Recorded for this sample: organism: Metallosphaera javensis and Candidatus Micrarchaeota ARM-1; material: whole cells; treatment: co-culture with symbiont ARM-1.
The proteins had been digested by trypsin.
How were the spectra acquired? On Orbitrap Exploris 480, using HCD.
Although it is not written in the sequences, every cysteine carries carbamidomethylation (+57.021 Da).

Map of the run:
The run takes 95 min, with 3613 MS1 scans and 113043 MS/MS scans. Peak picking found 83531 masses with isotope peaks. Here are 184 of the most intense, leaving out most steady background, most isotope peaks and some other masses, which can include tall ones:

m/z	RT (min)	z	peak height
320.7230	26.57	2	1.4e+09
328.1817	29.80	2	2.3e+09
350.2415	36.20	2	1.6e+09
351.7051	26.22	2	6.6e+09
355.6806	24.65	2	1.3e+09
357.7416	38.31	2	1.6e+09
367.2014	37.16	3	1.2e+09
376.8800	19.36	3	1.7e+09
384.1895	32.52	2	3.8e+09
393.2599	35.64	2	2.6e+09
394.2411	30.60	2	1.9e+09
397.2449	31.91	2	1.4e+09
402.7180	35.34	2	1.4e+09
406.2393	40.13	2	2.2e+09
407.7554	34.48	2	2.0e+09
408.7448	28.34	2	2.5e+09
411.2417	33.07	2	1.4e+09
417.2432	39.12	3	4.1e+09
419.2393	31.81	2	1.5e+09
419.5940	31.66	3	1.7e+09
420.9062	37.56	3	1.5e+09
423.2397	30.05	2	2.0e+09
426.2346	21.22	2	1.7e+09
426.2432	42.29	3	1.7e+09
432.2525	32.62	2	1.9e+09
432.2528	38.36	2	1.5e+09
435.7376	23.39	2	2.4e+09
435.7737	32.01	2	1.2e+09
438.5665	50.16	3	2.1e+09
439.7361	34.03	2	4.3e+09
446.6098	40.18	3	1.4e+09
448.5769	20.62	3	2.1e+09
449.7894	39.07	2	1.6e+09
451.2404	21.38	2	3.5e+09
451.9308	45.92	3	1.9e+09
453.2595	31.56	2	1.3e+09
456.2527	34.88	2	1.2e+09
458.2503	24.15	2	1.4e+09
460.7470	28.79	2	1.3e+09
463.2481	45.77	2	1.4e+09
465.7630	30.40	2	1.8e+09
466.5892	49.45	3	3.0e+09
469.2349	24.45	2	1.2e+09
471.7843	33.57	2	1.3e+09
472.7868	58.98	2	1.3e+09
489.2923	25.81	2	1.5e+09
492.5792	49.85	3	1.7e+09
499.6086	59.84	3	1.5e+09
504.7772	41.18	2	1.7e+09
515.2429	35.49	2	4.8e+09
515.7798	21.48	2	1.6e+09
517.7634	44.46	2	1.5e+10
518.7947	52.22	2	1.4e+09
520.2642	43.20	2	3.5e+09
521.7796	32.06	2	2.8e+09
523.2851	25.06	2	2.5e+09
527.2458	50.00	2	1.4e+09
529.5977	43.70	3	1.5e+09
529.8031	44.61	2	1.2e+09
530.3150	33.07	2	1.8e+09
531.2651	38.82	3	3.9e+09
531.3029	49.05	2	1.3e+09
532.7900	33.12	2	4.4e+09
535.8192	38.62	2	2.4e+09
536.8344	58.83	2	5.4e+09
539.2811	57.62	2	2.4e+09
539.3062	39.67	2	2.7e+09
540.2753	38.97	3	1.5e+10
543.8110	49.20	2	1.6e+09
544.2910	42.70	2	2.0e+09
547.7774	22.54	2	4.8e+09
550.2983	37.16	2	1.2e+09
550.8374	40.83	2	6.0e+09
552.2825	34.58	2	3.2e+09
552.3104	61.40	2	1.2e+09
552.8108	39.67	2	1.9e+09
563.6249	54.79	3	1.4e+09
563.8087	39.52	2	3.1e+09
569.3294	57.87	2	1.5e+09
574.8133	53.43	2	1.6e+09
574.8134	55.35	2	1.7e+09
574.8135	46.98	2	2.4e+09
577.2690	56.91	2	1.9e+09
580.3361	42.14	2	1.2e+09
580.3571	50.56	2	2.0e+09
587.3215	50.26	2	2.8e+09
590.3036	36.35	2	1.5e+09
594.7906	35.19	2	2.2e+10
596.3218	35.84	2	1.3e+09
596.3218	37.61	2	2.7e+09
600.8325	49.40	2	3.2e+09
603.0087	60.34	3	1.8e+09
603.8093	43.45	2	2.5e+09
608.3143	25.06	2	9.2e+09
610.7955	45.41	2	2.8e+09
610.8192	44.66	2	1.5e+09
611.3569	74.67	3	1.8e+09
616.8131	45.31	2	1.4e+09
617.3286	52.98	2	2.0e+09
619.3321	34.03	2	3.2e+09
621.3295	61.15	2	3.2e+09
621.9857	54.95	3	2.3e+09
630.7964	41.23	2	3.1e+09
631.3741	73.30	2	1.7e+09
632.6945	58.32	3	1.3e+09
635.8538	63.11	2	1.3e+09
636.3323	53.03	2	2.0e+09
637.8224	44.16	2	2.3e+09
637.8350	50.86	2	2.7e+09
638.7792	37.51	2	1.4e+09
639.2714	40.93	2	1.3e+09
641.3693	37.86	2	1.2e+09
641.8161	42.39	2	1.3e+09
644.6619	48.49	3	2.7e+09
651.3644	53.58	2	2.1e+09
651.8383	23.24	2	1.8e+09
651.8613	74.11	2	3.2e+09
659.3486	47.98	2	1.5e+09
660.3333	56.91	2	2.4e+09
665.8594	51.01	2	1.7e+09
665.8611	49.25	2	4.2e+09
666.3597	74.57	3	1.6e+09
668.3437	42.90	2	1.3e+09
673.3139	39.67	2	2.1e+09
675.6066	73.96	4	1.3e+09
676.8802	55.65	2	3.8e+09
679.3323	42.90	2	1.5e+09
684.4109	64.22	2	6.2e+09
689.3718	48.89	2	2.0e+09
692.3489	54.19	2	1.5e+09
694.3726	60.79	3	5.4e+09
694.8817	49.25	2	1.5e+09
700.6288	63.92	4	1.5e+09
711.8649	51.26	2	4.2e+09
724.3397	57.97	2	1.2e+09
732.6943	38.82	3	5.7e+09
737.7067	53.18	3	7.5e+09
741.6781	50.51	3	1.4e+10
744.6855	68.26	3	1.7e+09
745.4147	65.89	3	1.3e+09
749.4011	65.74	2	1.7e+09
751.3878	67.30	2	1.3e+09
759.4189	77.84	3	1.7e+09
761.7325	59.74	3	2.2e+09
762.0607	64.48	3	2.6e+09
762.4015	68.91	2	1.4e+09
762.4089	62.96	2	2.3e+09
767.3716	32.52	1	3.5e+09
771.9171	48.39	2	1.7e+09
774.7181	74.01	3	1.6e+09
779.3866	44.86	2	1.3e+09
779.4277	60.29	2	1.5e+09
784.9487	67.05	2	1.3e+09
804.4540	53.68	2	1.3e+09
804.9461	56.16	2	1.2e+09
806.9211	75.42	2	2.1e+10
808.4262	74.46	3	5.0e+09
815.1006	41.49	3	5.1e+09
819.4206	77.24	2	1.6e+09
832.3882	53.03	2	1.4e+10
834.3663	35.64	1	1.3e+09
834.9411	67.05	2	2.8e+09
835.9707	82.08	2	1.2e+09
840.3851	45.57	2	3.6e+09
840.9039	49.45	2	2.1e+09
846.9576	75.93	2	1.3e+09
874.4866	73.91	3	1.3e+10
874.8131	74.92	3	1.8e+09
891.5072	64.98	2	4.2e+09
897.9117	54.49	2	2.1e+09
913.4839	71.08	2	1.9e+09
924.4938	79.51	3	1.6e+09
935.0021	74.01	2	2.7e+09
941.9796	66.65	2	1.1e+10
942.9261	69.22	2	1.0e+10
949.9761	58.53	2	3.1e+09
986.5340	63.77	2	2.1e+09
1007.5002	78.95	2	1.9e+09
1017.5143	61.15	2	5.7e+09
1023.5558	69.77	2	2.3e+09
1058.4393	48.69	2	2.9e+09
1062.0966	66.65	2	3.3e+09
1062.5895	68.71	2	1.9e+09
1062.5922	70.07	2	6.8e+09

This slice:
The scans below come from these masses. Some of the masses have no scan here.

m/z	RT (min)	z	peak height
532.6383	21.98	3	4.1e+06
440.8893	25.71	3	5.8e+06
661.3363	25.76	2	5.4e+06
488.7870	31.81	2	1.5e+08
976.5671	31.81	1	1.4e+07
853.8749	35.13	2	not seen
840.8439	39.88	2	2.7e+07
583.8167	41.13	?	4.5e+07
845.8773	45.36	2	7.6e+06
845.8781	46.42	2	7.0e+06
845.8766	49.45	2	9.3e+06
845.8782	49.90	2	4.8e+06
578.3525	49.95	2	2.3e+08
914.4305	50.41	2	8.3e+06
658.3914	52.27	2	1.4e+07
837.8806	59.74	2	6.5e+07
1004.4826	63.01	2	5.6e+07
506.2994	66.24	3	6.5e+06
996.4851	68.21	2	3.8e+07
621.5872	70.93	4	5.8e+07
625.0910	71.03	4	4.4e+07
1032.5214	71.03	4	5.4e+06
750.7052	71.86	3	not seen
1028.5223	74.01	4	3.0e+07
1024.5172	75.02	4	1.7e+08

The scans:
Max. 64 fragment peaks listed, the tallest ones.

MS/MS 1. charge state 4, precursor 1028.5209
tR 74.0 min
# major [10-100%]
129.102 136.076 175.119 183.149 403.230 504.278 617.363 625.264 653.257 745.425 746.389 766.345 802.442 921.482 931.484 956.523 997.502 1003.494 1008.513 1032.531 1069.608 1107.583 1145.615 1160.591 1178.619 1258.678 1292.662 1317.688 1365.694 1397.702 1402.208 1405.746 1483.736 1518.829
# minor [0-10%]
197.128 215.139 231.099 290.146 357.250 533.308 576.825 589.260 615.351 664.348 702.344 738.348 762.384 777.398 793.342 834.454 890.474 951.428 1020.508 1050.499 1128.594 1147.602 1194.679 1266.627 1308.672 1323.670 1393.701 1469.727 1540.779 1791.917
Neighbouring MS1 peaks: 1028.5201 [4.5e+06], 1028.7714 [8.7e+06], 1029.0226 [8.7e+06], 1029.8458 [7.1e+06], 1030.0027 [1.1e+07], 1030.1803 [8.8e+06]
Candidate: KGSITQMPILTM(ox)PNDDITHPIPDLTGYITEGQITLDR
Probability: 99%
Fragment annotation:
136.076 → Y immonium
175.119 → y_1
197.128 → internal IT-18
215.139 → internal IT
231.099 → internal TE
290.146 → y_2
403.230 → y_3
504.278 → y_4
576.825 → b_11-18^2
615.351 → b_6
617.363 → y_5
745.425 → y_6
746.389 → b_7
802.442 → y_7
931.484 → y_8
956.523 → b_9
1032.531 → y_9
1069.608 → b_10
1128.594 → y_10-17
1145.615 → y_10
1160.591 → b_21^2
1266.627 → b_23^2
1308.672 → y_11
1317.688 → b_12
1365.694 → y_12
1393.701 → b_26-17^2
1397.702 → y_25^2
1402.208 → b_26^2
1483.736 → b_27^2
1791.917 → y_16

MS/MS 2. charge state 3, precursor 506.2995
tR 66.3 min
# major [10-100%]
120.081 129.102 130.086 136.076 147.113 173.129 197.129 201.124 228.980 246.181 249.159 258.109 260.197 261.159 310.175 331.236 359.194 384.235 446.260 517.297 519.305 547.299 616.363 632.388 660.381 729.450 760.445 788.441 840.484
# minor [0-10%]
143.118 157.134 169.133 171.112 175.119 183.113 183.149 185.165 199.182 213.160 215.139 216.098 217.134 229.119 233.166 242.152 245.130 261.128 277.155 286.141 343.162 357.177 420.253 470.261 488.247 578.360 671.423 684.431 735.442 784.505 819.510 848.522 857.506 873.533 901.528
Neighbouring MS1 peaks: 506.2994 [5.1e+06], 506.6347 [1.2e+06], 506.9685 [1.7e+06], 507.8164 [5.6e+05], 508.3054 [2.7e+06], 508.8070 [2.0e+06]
Candidate: RLGGYLQLVADALK
Probability: 99%
Fragment annotation:
129.102 → y_1-18
130.086 → y_1-17
136.076 → Y immonium
143.118 → internal LG-28
147.113 → y_1
171.112 → internal LG
185.165 → internal LV-28
213.160 → internal LV
242.152 → internal LQ
249.159 → internal YL-28
258.109 → internal ADA
260.197 → y_2
277.155 → internal YL
286.141 → internal VAD
331.236 → y_3
357.177 → internal VADA
384.235 → b_4
420.253 → y_8-18^2
446.260 → y_4
517.297 → y_5
519.305 → a_5
547.299 → b_5
616.363 → y_6
632.388 → a_6
660.381 → b_6
729.450 → y_7
760.445 → a_7
788.441 → b_7
840.484 → y_8-17
857.506 → y_8
873.533 → a_8
901.528 → b_8

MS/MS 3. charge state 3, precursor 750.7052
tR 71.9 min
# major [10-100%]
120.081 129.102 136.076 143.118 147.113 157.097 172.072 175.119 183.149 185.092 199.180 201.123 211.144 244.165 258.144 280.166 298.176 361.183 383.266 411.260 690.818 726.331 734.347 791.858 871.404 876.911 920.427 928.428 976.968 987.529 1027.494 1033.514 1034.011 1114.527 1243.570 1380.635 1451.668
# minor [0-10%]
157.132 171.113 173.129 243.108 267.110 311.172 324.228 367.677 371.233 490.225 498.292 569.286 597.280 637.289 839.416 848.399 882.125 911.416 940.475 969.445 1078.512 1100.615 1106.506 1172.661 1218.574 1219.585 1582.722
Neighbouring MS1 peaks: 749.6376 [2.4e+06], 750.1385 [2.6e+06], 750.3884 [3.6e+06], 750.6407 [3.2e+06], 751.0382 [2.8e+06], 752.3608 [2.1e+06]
Candidate: SPILSGIMAHESVGHPFEADR
Probability: 99%
Fragment annotation:
120.081 → F immonium
143.118 → internal GI-28
157.097 → a_2
171.113 → internal GI
173.129 → internal LS-28
175.119 → y_1
183.149 → internal PI-28
185.092 → b_2
201.123 → internal LS
211.144 → internal PI
258.144 → internal LSG
267.110 → internal HE
280.166 → b_3-18
298.176 → b_3
324.228 → internal PIL
361.183 → y_3
367.677 → y_6^2
383.266 → a_4
411.260 → b_4
490.225 → y_4
498.292 → b_5
637.289 → y_5
690.818 → y_12^2
726.331 → y_13^2
734.347 → y_6
791.858 → y_14^2
848.399 → y_15^2
871.404 → y_7
876.911 → y_16^2
920.427 → y_17^2
928.428 → y_8
976.968 → y_18^2
1027.494 → y_9
1033.514 → y_19^2
1034.011 → y_19^2 M+1
1114.527 → y_10
1243.570 → y_11
1380.635 → y_12
1451.668 → y_13

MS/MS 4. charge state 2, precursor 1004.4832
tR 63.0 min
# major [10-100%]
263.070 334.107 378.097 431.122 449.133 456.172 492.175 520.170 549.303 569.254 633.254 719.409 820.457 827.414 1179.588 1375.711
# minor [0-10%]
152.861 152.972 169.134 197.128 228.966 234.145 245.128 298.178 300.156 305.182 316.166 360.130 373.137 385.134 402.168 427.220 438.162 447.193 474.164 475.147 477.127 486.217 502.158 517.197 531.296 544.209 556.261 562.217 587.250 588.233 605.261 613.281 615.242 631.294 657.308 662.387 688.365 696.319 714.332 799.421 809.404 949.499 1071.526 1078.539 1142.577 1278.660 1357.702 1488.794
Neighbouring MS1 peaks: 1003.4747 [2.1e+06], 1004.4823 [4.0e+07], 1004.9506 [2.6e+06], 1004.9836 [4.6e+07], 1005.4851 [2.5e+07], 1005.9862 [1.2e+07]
Candidate: ADM(ox)DALPVTEETGLPFASK
Probability: 99%
Fragment annotation:
169.134 → internal PV-28
197.128 → internal PV
234.145 → y_2
245.128 → internal PF
263.070 → internal DM(ox)
298.178 → internal PVT
300.156 → internal DAL
305.182 → y_3
316.166 → internal PFA
334.107 → b_3
378.097 → internal DM(ox)D
385.134 → b_4-64
427.220 → internal PVTE
431.122 → b_4-18
447.193 → internal M(ox)DAL
449.133 → b_4
456.172 → b_5-64
492.175 → a_5
502.158 → b_5-18
520.170 → b_5
531.296 → y_5-18
549.303 → y_5
556.261 → internal PVTEE
569.254 → b_6-64
605.261 → a_6
615.242 → b_6-18
633.254 → b_6
657.308 → internal PVTEET
662.387 → y_6
688.365 → y_13^2
719.409 → y_7
820.457 → y_8
949.499 → y_9
1078.539 → y_10
1179.588 → y_11
1278.660 → y_12
1357.702 → y_13-18
1375.711 → y_13
1488.794 → y_14

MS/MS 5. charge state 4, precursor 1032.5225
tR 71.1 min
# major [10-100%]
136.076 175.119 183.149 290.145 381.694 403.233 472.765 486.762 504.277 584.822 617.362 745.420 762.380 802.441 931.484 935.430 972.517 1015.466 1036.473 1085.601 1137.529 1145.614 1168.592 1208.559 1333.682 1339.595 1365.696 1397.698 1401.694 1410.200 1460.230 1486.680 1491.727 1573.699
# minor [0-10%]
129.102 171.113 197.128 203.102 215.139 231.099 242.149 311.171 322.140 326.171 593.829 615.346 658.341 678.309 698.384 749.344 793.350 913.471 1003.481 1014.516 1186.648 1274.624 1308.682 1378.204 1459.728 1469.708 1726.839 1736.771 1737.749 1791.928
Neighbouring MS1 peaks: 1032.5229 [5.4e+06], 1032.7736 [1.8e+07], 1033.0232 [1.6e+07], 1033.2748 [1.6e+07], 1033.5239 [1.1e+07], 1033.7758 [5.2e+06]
Relative to scan 1, the neutral mass is about 16.01 Da heavier. Recurring here: scan 1's y_5, y_6, y_7, y_8, y_10, y_11, y_12 and y_25^2. Moved by the same mass, divided by the ion's charge: that scan's b_7 to 762.380, b_9 to 972.517, b_10 to 1085.601, b_12 to 1333.682, b_21^2 to 1168.592.
Candidate: KGSITQM(ox)PILTM(ox)PNDDITHPIPDLTGYITEGQITLDR
Probability: 99%
Fragment annotation:
136.076 → Y immonium
175.119 → y_1
197.128 → internal IT-18
203.102 → internal TE-28
215.139 → internal IT
231.099 → internal TE
242.149 → internal QI
290.145 → y_2
322.140 → internal TGY
326.171 → internal IPD
381.694 → b_7^2
403.233 → y_3
486.762 → b_9^2
504.277 → y_4
584.822 → b_11-18^2
593.829 → b_11^2
615.346 → b_6
617.362 → y_5
658.341 → b_12-18^2
698.384 → b_7-64
745.420 → y_6
762.380 → b_7
802.441 → y_7
913.471 → y_8-18
931.484 → y_8
972.517 → b_9
1014.516 → y_9-18
1085.601 → b_10
1145.614 → y_10
1168.592 → b_21^2
1186.648 → b_11
1274.624 → b_23^2
1308.682 → y_11
1333.682 → b_12
1365.696 → y_12
1397.698 → y_25^2
1401.694 → b_26-17^2
1410.200 → b_26^2
1491.727 → b_27^2

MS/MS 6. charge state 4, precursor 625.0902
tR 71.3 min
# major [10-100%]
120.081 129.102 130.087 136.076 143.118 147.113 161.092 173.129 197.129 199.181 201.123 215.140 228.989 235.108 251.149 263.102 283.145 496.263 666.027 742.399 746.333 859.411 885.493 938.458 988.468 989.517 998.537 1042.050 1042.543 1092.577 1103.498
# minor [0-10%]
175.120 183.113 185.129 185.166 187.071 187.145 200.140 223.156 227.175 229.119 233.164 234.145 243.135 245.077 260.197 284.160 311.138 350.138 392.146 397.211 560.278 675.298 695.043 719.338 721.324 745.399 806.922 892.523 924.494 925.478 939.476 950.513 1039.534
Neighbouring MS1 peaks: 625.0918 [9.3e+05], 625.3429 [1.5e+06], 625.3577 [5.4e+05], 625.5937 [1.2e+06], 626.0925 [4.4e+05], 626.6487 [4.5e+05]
Candidate: ISITSPEQIK(me)SFLDEETK(me)YLK
Probability: 15%
Could also be: ISITSPEQIK(me)SFLDEE(me)TKYLK, probability 5%; ISITSPEQIK(me)SFLDE(me)ETKYLK, probability 5%
These differ only in where the modification sits.
Fragment annotation for the first candidate:
120.081 → F immonium
129.102 → y_1-18
130.087 → y_1-17
136.076 → Y immonium
147.113 → y_1
173.129 → a_2
183.113 → b_2-18
187.145 → internal IT-28
197.129 → internal IT-18
201.123 → b_2
215.140 → internal IT
229.119 → internal LD
235.108 → internal SF
245.077 → internal DE
260.197 → y_2
666.027 → y_16^3
695.043 → y_17^3
885.493 → y_14^2
998.537 → y_16^2
1039.534 → y_8
1042.050 → y_17^2
1042.543 → y_17^2 M+1
1092.577 → y_18^2

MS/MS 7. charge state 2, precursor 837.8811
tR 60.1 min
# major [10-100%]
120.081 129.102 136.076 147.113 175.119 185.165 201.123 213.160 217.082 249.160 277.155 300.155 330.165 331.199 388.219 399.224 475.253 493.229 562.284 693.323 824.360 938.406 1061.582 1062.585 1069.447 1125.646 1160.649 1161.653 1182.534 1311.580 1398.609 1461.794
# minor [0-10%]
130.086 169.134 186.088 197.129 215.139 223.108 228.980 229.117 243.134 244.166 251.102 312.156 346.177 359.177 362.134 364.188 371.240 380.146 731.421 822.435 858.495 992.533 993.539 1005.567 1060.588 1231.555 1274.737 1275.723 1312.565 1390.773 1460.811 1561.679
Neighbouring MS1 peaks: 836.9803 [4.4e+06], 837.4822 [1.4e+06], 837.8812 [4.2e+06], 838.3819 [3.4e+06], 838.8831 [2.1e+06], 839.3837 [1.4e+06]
Candidate: IYSELMNMMSSGPSK
Probability: 99%
Fragment annotation:
129.102 → y_1-18
130.086 → y_1-17
136.076 → Y immonium
147.113 → y_1
215.139 → internal EL-28
217.082 → internal SE
223.108 → internal YS-28
243.134 → internal EL
249.160 → a_2
251.102 → internal YS
277.155 → b_2
312.156 → internal SEL-18
330.165 → internal SEL
331.199 → y_3
346.177 → b_3-18
359.177 → internal LMN
362.134 → internal YSE-18
364.188 → b_3
380.146 → internal YSE
388.219 → y_4
475.253 → y_5
493.229 → b_4
562.284 → y_6
693.323 → y_7
824.360 → y_8
938.406 → y_9
1069.447 → y_10
1182.534 → y_11
1311.580 → y_12
1398.609 → y_13
1561.679 → y_14

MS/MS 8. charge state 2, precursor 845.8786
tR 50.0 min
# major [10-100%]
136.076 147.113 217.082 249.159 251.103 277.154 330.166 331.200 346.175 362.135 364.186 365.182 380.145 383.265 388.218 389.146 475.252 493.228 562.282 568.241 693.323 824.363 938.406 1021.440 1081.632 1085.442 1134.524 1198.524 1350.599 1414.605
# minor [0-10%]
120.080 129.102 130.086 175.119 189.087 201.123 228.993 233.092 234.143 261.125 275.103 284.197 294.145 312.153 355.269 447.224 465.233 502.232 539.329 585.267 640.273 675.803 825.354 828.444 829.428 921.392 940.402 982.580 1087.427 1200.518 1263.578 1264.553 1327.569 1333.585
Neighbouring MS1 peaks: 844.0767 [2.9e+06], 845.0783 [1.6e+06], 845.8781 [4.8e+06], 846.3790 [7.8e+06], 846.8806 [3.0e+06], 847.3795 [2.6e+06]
Relative to scan 7, this peptide measures about 16.00 Da heavier. The peaks in common include that scan's y_1, y_3, y_4, y_5, y_6, y_7, y_8 and y_9. Moved by the same mass: scan 7's y_10 to 1085.442, y_11 to 1198.524, y_12 to 1327.569, y_13 to 1414.605.
Candidate: IYSELM(ox)NMMSSGPSK
Probability: 99%
Fragment annotation:
129.102 → y_1-18
130.086 → y_1-17
136.076 → Y immonium
147.113 → y_1
189.087 → internal SE-28
217.082 → internal SE
233.092 → internal YS-18
234.143 → y_2
249.159 → a_2
251.103 → internal YS
261.125 → internal LM(ox)
277.154 → b_2
312.153 → internal SEL-18
330.166 → internal SEL
331.200 → y_3
346.175 → b_3-18
362.135 → internal YSE-18
364.186 → b_3
380.145 → internal YSE
388.218 → y_4
465.233 → a_4
475.252 → y_5
493.228 → b_4
562.282 → y_6
693.323 → y_7
824.363 → y_8
938.406 → y_9
1021.440 → y_10-64
1085.442 → y_10
1134.524 → y_11-64
1198.524 → y_11
1263.578 → y_12-64
1327.569 → y_12
1350.599 → y_13-64
1414.605 → y_13

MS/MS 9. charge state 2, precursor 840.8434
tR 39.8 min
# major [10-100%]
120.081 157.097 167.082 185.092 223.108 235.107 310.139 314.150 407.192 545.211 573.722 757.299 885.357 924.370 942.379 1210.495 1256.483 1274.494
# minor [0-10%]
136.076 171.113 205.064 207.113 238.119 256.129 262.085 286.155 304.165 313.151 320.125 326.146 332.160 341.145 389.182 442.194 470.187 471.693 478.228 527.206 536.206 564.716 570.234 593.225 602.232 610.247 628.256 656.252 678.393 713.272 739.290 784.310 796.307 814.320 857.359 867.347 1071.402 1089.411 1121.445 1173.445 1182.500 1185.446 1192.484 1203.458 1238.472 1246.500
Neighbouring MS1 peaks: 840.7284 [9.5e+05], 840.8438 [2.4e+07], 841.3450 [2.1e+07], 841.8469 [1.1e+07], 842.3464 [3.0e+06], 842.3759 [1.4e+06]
Candidate: TPGGEEGEGAGM(ox)GGAPSFG
Probability: 99%
Fragment annotation:
120.081 → F immonium
157.097 → internal PS-28
167.082 → internal PS-18
171.113 → a_2
185.092 → internal PS
205.064 → internal GM(ox)
207.113 → internal SF-28
223.108 → y_2
235.107 → internal SF
238.119 → b_3-18
256.129 → b_3
262.085 → internal GM(ox)G
310.139 → y_3
313.151 → b_4
314.150 → internal PSF-18
332.160 → internal PSF
341.145 → internal PGGE
389.182 → y_4-18
407.192 → y_4
442.194 → b_5
470.187 → internal PGGEE
478.228 → y_5
527.206 → internal PGGEEG
610.247 → b_7-18
628.256 → b_7
739.290 → b_8-18
757.299 → b_8
796.307 → b_9-18
814.320 → b_9
857.359 → a_10
867.347 → b_10-18
885.357 → b_10
942.379 → b_11
1071.402 → b_12-18
1089.411 → b_12
1185.446 → b_14-18
1203.458 → b_14
1210.495 → b_15-64
1246.500 → a_15
1256.483 → b_15-18
1274.494 → b_15

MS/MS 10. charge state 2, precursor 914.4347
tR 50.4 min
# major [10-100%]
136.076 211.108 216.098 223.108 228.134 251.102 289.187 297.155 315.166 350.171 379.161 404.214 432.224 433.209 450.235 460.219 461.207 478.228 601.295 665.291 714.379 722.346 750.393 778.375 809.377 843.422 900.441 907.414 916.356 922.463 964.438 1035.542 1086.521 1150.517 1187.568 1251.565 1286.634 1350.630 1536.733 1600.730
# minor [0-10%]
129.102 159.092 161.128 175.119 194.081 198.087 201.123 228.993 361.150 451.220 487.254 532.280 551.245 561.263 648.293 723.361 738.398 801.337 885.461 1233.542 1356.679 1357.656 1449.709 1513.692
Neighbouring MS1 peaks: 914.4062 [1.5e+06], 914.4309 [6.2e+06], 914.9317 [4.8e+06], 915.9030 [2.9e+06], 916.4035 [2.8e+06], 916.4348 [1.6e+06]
Candidate: no reliable match

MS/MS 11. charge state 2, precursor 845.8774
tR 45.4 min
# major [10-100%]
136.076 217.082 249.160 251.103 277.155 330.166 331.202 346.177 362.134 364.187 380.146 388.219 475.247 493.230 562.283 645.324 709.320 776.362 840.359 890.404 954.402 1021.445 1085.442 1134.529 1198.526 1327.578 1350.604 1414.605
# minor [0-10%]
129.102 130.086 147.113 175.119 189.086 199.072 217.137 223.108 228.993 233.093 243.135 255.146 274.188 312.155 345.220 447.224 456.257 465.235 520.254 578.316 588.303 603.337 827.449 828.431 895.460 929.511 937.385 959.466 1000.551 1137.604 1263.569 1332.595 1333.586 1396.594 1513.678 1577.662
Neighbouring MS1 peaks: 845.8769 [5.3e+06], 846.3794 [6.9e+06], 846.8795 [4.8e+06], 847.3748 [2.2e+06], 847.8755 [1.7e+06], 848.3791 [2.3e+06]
Same precursor as scan 8, but 5 min earlier. A modification may sit on another residue here, which would move the fragments between the two sites. The peaks in common include scan 8's y_3, y_4, y_5, y_6, y_10, y_11, y_12 and y_13.
Candidate: IYSELMNMM(ox)SSGPSK
Probability: 98%
Fragment annotation:
129.102 → y_1-18
130.086 → y_1-17
136.076 → Y immonium
147.113 → y_1
189.086 → internal SE-28
199.072 → internal SE-18
217.082 → internal SE
223.108 → internal YS-28
233.093 → internal YS-18
243.135 → internal EL
249.160 → a_2
251.103 → internal YS
277.155 → b_2
312.155 → internal SEL-18
330.166 → internal SEL
331.202 → y_3
346.177 → b_3-18
362.134 → internal YSE-18
364.187 → b_3
380.146 → internal YSE
388.219 → y_4
465.235 → a_4
475.247 → y_5
493.230 → b_4
562.283 → y_6
588.303 → b_5-18
645.324 → y_7-64
709.320 → y_7
776.362 → y_8-64
840.359 → y_8
890.404 → y_9-64
954.402 → y_9
1021.445 → y_10-64
1085.442 → y_10
1134.529 → y_11-64
1198.526 → y_11
1263.569 → y_12-64
1327.578 → y_12
1350.604 → y_13-64
1396.594 → y_13-18
1414.605 → y_13
1577.662 → y_14

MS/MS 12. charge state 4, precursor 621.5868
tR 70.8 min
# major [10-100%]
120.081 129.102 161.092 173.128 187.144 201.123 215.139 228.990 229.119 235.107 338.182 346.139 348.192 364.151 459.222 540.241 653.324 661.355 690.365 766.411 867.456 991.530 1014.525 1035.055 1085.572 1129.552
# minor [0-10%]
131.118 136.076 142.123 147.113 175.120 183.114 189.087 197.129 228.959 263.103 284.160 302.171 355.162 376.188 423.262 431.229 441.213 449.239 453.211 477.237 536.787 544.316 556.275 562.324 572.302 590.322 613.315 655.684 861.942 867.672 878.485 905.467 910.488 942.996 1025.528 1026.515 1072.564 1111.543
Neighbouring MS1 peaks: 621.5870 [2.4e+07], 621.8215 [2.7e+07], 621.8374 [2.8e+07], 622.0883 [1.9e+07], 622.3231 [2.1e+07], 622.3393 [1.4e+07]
Candidate: ISITSPEQIK(me)SFLDEETKYLK
Probability: 70%
Could also be: ISITSPEQIKSFLD(me)EETKYLK, probability 5%; ISITSPE(me)QIKSFLDEETKYLK, probability 5%
These differ only in where the modification sits.
Fragment annotation for the first candidate:
120.081 → F immonium
129.102 → y_1-18
136.076 → Y immonium
147.113 → y_1
173.128 → a_2
183.114 → b_2-18
201.123 → b_2
284.160 → internal SIT-18
302.171 → internal SIT
348.192 → internal SFL
355.162 → internal PEQ
376.188 → internal FLD
423.262 → y_3
661.355 → y_16^3
690.365 → y_17^3
878.485 → y_14^2
910.488 → y_7
942.996 → y_15^2
991.530 → y_16^2
1025.528 → y_8
1026.515 → y_17-17^2
1035.055 → y_17^2
1085.572 → y_18^2

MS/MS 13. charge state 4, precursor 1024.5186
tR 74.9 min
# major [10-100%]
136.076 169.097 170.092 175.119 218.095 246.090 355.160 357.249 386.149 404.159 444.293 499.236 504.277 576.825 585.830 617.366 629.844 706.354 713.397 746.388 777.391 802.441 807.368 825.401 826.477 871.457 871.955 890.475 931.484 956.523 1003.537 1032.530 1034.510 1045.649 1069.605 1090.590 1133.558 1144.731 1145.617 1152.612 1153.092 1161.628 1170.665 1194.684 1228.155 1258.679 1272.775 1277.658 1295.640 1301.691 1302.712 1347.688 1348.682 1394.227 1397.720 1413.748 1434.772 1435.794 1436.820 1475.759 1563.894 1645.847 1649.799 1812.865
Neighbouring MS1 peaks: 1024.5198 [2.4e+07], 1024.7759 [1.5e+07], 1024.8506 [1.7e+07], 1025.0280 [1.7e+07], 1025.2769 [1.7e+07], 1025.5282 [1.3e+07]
Compared with scan 1, the neutral mass is about 16.01 Da lighter. Shared peaks include that scan's b_10, y_1, y_4, y_5, y_7, y_8, y_9 and y_10. Moved by the same mass: scan 1's b_12 to 1301.691.
Candidate: KGSITQMPILTMPNDDITHPIPDLTGYITEGQITLDR
Probability: 90%
Fragment annotation:
136.076 → Y immonium
169.097 → b_2-17
175.119 → y_1
504.277 → y_4
576.825 → b_11-18^2
585.830 → b_11^2
617.366 → y_5
746.388 → b_7
802.441 → y_7
931.484 → y_8
956.523 → b_9
1032.530 → y_9
1069.605 → b_10
1145.617 → y_10
1170.665 → b_11
1301.691 → b_12
1347.688 → y_12-18
1348.682 → y_12-17
Apparently also in the isolation window: NMGTIGGVISHLDPAADYPASLIAM(ox)DAVVR, 3+, precursor 1024.18. Ions: b_2 246.090, b_4 404.159, y_4 444.293, y_6 706.354, y_7 777.391, y_8 890.475, y_10 1090.590, y_11 1161.628, y_12 1258.679, b_13 1295.640, b_17 1649.799, b_18 1812.865

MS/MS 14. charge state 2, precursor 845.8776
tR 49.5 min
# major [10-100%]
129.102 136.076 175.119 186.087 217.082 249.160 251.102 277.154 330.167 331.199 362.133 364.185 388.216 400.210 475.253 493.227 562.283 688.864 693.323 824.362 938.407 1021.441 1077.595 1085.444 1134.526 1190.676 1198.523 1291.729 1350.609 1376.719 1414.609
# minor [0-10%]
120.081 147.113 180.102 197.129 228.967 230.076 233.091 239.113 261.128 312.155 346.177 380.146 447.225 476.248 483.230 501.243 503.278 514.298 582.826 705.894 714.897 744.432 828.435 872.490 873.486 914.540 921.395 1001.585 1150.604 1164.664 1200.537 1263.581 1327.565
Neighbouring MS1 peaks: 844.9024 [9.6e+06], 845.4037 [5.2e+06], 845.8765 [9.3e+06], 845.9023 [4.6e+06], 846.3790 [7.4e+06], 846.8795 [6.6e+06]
Same precursor as scan 11, but 4 min later. A modification may sit on another residue here, which would move the fragments between the two sites. The peaks in common include that scan's y_3, y_4, y_5, y_6, y_10, y_11, y_12 and y_13.
Candidate: IYSELM(ox)NMMSSGPSK
Probability: 99%
Fragment annotation:
129.102 → y_1-18
136.076 → Y immonium
147.113 → y_1
217.082 → internal SE
233.091 → internal YS-18
249.160 → a_2
251.102 → internal YS
261.128 → internal LM(ox)
277.154 → b_2
312.155 → internal SEL-18
330.167 → internal SEL
331.199 → y_3
346.177 → b_3-18
362.133 → internal YSE-18
364.185 → b_3
380.146 → internal YSE
388.216 → y_4
475.253 → y_5
493.227 → b_4
562.283 → y_6
693.323 → y_7
824.362 → y_8
921.395 → y_9-17
938.407 → y_9
1021.441 → y_10-64
1085.444 → y_10
1134.526 → y_11-64
1198.523 → y_11
1327.565 → y_12
1350.609 → y_13-64
1414.609 → y_13

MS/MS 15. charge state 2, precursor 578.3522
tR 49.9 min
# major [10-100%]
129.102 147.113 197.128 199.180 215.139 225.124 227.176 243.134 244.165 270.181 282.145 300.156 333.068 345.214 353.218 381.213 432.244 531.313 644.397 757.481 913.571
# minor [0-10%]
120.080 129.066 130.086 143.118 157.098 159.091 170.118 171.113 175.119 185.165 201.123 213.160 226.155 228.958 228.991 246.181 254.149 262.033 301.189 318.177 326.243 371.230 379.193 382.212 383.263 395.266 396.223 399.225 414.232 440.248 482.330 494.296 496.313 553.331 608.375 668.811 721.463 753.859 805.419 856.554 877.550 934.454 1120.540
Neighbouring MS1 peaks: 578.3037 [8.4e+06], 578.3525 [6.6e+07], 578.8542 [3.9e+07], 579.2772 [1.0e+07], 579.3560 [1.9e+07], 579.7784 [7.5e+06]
Candidate: EIGVIIVSTPK
Probability: 99%
Fragment annotation:
129.102 → y_1-18
130.086 → y_1-17
143.118 → internal IG-28
147.113 → y_1
157.098 → internal GV
171.113 → internal IG
185.165 → internal VI-28
199.180 → internal II-28
213.160 → internal VI
215.139 → a_2
225.124 → b_2-18
226.155 → y_2-18
227.176 → internal II
243.134 → b_2
244.165 → y_2
270.181 → internal IGV
282.145 → b_3-18
300.156 → b_3
326.243 → internal VII
345.214 → y_3
371.230 → a_4
381.213 → b_4-18
383.263 → internal IGVI
399.225 → b_4
414.232 → y_4-18
432.244 → y_4
494.296 → b_5-18
531.313 → y_5
644.397 → y_6
757.481 → y_7
856.554 → y_8
913.571 → y_9

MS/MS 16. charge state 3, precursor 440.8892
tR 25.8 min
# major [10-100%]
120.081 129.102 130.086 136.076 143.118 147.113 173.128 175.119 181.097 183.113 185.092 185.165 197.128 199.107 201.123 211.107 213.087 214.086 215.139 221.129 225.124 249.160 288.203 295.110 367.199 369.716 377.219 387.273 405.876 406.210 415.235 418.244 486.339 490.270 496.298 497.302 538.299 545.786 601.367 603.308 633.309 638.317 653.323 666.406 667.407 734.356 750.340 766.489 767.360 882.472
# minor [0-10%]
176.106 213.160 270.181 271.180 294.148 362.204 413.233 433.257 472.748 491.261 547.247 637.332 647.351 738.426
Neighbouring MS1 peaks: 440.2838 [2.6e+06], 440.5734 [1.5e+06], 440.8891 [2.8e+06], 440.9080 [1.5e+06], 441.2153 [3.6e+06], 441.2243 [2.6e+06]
Candidate: DPEPGSHDVVIR
Probability: 99%
Fragment annotation:
175.119 → y_1
185.092 → a_2
213.087 → b_2
288.203 → y_2
369.716 → y_6^2
387.273 → y_3
413.233 → y_7^2
486.339 → y_4
490.270 → y_9^2
545.786 → y_10-18^2
601.367 → y_5
738.426 → y_6
882.472 → y_8

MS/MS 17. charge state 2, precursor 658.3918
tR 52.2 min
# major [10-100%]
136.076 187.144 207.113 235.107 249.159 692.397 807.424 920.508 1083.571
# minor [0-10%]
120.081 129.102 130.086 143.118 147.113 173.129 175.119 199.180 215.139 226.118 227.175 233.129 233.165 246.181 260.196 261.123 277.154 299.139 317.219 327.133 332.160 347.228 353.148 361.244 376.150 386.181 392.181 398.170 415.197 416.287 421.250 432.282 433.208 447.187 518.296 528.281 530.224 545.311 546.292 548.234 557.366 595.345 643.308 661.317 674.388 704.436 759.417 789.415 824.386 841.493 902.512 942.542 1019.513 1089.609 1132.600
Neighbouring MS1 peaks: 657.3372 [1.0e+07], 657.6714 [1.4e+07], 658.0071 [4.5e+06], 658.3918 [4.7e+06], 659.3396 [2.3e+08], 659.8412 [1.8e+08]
Candidate: IIFTHFPITVK
Probability: 90%
Fragment annotation:
120.081 → F immonium
129.102 → y_1-18
130.086 → y_1-17
147.113 → y_1
199.180 → a_2
227.175 → b_2
246.181 → y_2
347.228 → y_3
421.250 → y_7^2
545.311 → y_9^2
557.366 → y_5
704.436 → y_6
759.417 → b_6
841.493 → y_7
942.542 → y_8
1089.609 → y_9

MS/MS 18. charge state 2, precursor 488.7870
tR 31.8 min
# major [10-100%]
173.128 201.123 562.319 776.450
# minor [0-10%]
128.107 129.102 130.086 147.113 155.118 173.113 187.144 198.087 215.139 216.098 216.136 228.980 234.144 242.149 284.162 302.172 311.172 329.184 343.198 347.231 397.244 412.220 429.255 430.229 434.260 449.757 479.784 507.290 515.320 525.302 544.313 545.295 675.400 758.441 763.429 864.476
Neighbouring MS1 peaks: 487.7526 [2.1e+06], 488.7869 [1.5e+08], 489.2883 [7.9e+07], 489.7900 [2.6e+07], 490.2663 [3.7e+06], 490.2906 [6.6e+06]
Candidate: TVTLQSLSK
Probability: 99%
Fragment annotation:
129.102 → y_1-18
130.086 → y_1-17
147.113 → y_1
173.128 → a_2
187.144 → internal TL-28
198.087 → internal QS-18
201.123 → b_2
215.139 → internal TL
216.098 → internal QS
216.136 → y_2-18
234.144 → y_2
242.149 → internal LQ
284.162 → b_3-18
302.172 → b_3
311.172 → internal LQS-18
329.184 → internal LQS
343.198 → internal TLQ
347.231 → y_3
397.244 → b_4-18
429.255 → y_8-18^2
430.229 → internal TLQS
434.260 → y_4
479.784 → prec-18^2
525.302 → b_5-18
544.313 → y_5-18
545.295 → y_5-17
562.319 → y_5
675.400 → y_6
758.441 → y_7-18
776.450 → y_7

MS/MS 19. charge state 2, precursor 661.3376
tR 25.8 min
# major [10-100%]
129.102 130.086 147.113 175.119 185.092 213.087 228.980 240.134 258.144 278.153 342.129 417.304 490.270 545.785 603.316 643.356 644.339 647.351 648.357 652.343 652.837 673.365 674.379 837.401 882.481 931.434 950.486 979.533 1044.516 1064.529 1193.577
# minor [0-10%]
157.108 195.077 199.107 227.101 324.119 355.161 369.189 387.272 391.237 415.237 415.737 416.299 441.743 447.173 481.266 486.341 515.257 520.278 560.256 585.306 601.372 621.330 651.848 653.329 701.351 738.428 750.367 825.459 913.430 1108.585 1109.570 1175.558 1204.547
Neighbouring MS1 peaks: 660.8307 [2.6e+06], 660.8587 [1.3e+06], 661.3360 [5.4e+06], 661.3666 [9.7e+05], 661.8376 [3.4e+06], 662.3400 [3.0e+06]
Candidate: DPEPGSHDVVIR picked at isotope +1
Probability: 90%
Fragment annotation:
157.108 → y_1-18
175.119 → y_1
185.092 → a_2
195.077 → b_2-18
213.087 → b_2
324.119 → b_3-18
342.129 → b_3
387.272 → y_3
441.743 → y_8^2
481.266 → y_9-18^2
486.341 → y_4
490.270 → y_9^2
545.785 → y_10-18^2
601.372 → y_5
603.316 → y_11^2
738.428 → y_6
825.459 → y_7
882.481 → y_8
979.533 → y_9
1108.585 → y_10

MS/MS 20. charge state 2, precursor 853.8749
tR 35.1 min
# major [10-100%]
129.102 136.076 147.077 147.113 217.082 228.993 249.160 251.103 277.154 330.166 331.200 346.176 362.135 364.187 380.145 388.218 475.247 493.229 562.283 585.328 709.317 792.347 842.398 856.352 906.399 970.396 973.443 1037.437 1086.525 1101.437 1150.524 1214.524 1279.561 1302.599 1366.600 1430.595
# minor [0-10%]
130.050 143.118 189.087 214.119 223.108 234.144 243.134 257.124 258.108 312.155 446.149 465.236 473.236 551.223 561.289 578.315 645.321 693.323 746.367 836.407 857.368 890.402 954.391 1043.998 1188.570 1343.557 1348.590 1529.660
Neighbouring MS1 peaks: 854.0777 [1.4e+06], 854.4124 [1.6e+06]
Relative to scan 8, this peptide measures about 15.99 Da heavier. Recurring here: scan 8's b_3, b_4, y_1, y_2, y_3, y_4, y_5 and y_6. Shifted by that mass: that scan's y_7 to 709.317, y_10 to 1101.437, y_11 to 1214.524, y_12 to 1343.557, y_13 to 1430.595.
Candidate: IYSELMNM(ox)M(ox)SSGPSK
Probability: 98%
Fragment annotation:
129.102 → y_1-18
136.076 → Y immonium
147.113 → y_1
189.087 → internal SE-28
217.082 → internal SE
223.108 → internal YS-28
234.144 → y_2
243.134 → internal EL
249.160 → a_2
251.103 → internal YS
277.154 → b_2
312.155 → internal SEL-18
330.166 → internal SEL
331.200 → y_3
346.176 → b_3-18
362.135 → internal YSE-18
364.187 → b_3
380.145 → internal YSE
388.218 → y_4
465.236 → a_4
475.247 → y_5
493.229 → b_4
551.223 → y_10^2
562.283 → y_6
645.321 → y_7-64
709.317 → y_7
856.352 → y_8
906.399 → y_9-64
970.396 → y_9
1037.437 → y_10-64
1101.437 → y_10
1150.524 → y_11-64
1214.524 → y_11
1279.561 → y_12-64
1343.557 → y_12
1366.600 → y_13-64
1430.595 → y_13
1529.660 → y_14-64

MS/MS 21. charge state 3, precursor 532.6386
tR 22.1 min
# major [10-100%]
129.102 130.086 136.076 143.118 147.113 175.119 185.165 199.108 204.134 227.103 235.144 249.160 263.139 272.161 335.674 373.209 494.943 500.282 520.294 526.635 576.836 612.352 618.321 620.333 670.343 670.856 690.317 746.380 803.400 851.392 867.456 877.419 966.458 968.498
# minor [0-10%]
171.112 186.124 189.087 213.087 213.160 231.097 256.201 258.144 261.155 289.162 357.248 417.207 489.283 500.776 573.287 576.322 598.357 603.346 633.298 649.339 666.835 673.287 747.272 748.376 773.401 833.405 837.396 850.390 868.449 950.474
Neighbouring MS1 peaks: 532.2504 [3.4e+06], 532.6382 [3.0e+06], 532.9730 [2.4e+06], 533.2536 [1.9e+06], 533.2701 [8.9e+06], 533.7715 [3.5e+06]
Candidate: IK(me)TPGGK(me)EAELAPEK
Probability: 35%
Fragment annotation:
129.102 → y_1-18
130.086 → y_1-17
147.113 → y_1
256.201 → b_2
258.144 → y_2-18
357.248 → b_3
373.209 → y_3
494.943 → y_14^3
520.294 → b_10^2
526.635 → prec-18^3
576.836 → b_11^2
603.346 → b_12-18^2
612.352 → b_12^2
620.333 → y_12^2
670.856 → y_13^2
868.449 → y_8-18

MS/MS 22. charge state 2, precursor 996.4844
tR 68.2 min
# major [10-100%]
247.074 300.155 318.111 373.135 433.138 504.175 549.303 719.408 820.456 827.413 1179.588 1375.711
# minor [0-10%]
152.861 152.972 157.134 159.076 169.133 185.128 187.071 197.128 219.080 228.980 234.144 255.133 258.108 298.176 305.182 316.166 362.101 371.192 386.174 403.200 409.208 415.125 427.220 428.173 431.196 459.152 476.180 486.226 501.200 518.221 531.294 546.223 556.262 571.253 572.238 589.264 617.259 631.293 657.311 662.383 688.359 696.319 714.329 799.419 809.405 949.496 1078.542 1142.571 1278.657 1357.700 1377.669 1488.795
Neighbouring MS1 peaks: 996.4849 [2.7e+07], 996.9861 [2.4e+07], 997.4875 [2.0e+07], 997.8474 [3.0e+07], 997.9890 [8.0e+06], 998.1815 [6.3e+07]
Relative to scan 4, the neutral mass is about 16.00 Da lighter. Recurring here: that scan's y_8, y_9, y_10, y_11, y_12, y_13, y_13^2 and y_14. Shifted by that mass: scan 4's b_3 to 318.111, b_4 to 433.138, b_5 to 504.175, b_6 to 617.259.
Candidate: ADMDALPVTEETGLPFASK
Probability: 99%
Fragment annotation:
157.134 → internal AL-28
159.076 → a_2
169.133 → internal PV-28
185.128 → internal AL
187.071 → b_2
197.128 → internal PV
219.080 → internal DM-28
234.144 → y_2
247.074 → internal DM
298.176 → internal PVT
300.155 → internal DAL
305.182 → y_3
316.166 → internal PFA
318.111 → b_3
362.101 → internal DMD
403.200 → internal PFAS
415.125 → b_4-18
427.220 → internal PVTE
431.196 → internal MDAL
433.138 → b_4
476.180 → a_5
504.175 → b_5
531.294 → y_5-18
549.303 → y_5
556.262 → internal PVTEE
589.264 → a_6
617.259 → b_6
657.311 → internal PVTEET
662.383 → y_6
688.359 → y_13^2
719.408 → y_7
820.456 → y_8
949.496 → y_9
1078.542 → y_10
1179.588 → y_11
1278.657 → y_12
1357.700 → y_13-18
1375.711 → y_13
1488.795 → y_14

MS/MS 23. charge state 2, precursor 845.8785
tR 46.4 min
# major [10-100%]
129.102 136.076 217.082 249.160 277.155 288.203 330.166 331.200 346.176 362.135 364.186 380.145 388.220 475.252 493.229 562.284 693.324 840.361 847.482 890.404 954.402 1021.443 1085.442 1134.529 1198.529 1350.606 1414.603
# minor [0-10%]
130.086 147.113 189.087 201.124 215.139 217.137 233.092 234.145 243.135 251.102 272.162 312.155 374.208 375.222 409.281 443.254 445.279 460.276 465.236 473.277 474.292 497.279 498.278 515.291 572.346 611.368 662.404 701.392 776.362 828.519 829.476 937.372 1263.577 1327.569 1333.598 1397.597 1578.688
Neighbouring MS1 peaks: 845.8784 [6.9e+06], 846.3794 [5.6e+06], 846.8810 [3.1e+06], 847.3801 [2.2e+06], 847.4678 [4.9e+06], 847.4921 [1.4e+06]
The same precursor as scan 8, but 4 min earlier. A modification may sit on another residue here, which would move the fragments between the two sites. Shared peaks include that scan's y_4, y_5, y_6, y_7, y_10, y_11, y_12 and y_13.
Candidate: IYSELMNM(ox)MSSGPSK
Probability: 98%
Fragment annotation:
129.102 → y_1-18
130.086 → y_1-17
136.076 → Y immonium
147.113 → y_1
189.087 → internal SE-28
215.139 → internal EL-28
217.082 → internal SE
233.092 → internal YS-18
234.145 → y_2
243.135 → internal EL
249.160 → a_2
251.102 → internal YS
277.155 → b_2
312.155 → internal SEL-18
330.166 → internal SEL
331.200 → y_3
346.176 → b_3-18
362.135 → internal YSE-18
364.186 → b_3
380.145 → internal YSE
388.220 → y_4
465.236 → a_4
475.252 → y_5
493.229 → b_4
562.284 → y_6
693.324 → y_7
776.362 → y_8-64
840.361 → y_8
890.404 → y_9-64
937.372 → y_9-17
954.402 → y_9
1021.443 → y_10-64
1085.442 → y_10
1134.529 → y_11-64
1198.529 → y_11
1263.577 → y_12-64
1327.569 → y_12
1350.606 → y_13-64
1414.603 → y_13

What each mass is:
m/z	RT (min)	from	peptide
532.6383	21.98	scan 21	IK(me)TPGGK(me)EAELAPEK (only a guess)
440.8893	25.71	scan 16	DPEPGSHDVVIR
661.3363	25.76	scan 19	DPEPGSHDVVIR picked at isotope +1
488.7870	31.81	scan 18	TVTLQSLSK
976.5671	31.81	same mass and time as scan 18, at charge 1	TVTLQSLSK
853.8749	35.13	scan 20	IYSELMNM(ox)M(ox)SSGPSK
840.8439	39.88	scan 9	TPGGEEGEGAGM(ox)GGAPSFG
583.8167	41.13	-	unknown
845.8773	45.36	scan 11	IYSELMNMM(ox)SSGPSK
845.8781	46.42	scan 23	IYSELMNM(ox)MSSGPSK
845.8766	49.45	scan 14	IYSELM(ox)NMMSSGPSK
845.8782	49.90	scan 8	IYSELM(ox)NMMSSGPSK
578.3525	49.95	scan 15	EIGVIIVSTPK
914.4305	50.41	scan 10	unknown
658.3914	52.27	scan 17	IIFTHFPITVK
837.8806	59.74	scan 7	IYSELMNMMSSGPSK
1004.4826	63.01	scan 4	ADM(ox)DALPVTEETGLPFASK
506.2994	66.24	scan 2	RLGGYLQLVADALK
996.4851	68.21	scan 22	ADMDALPVTEETGLPFASK
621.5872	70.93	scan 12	ISITSPEQIK(me)SFLDEETKYLK (uncertain)
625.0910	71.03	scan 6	ISITSPEQIK(me)SFLDEETK(me)YLK (only a guess)
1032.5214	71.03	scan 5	KGSITQM(ox)PILTM(ox)PNDDITHPIPDLTGYITEGQITLDR
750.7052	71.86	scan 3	SPILSGIMAHESVGHPFEADR
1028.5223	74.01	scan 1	KGSITQMPILTM(ox)PNDDITHPIPDLTGYITEGQITLDR
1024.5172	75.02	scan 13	KGSITQMPILTMPNDDITHPIPDLTGYITEGQITLDR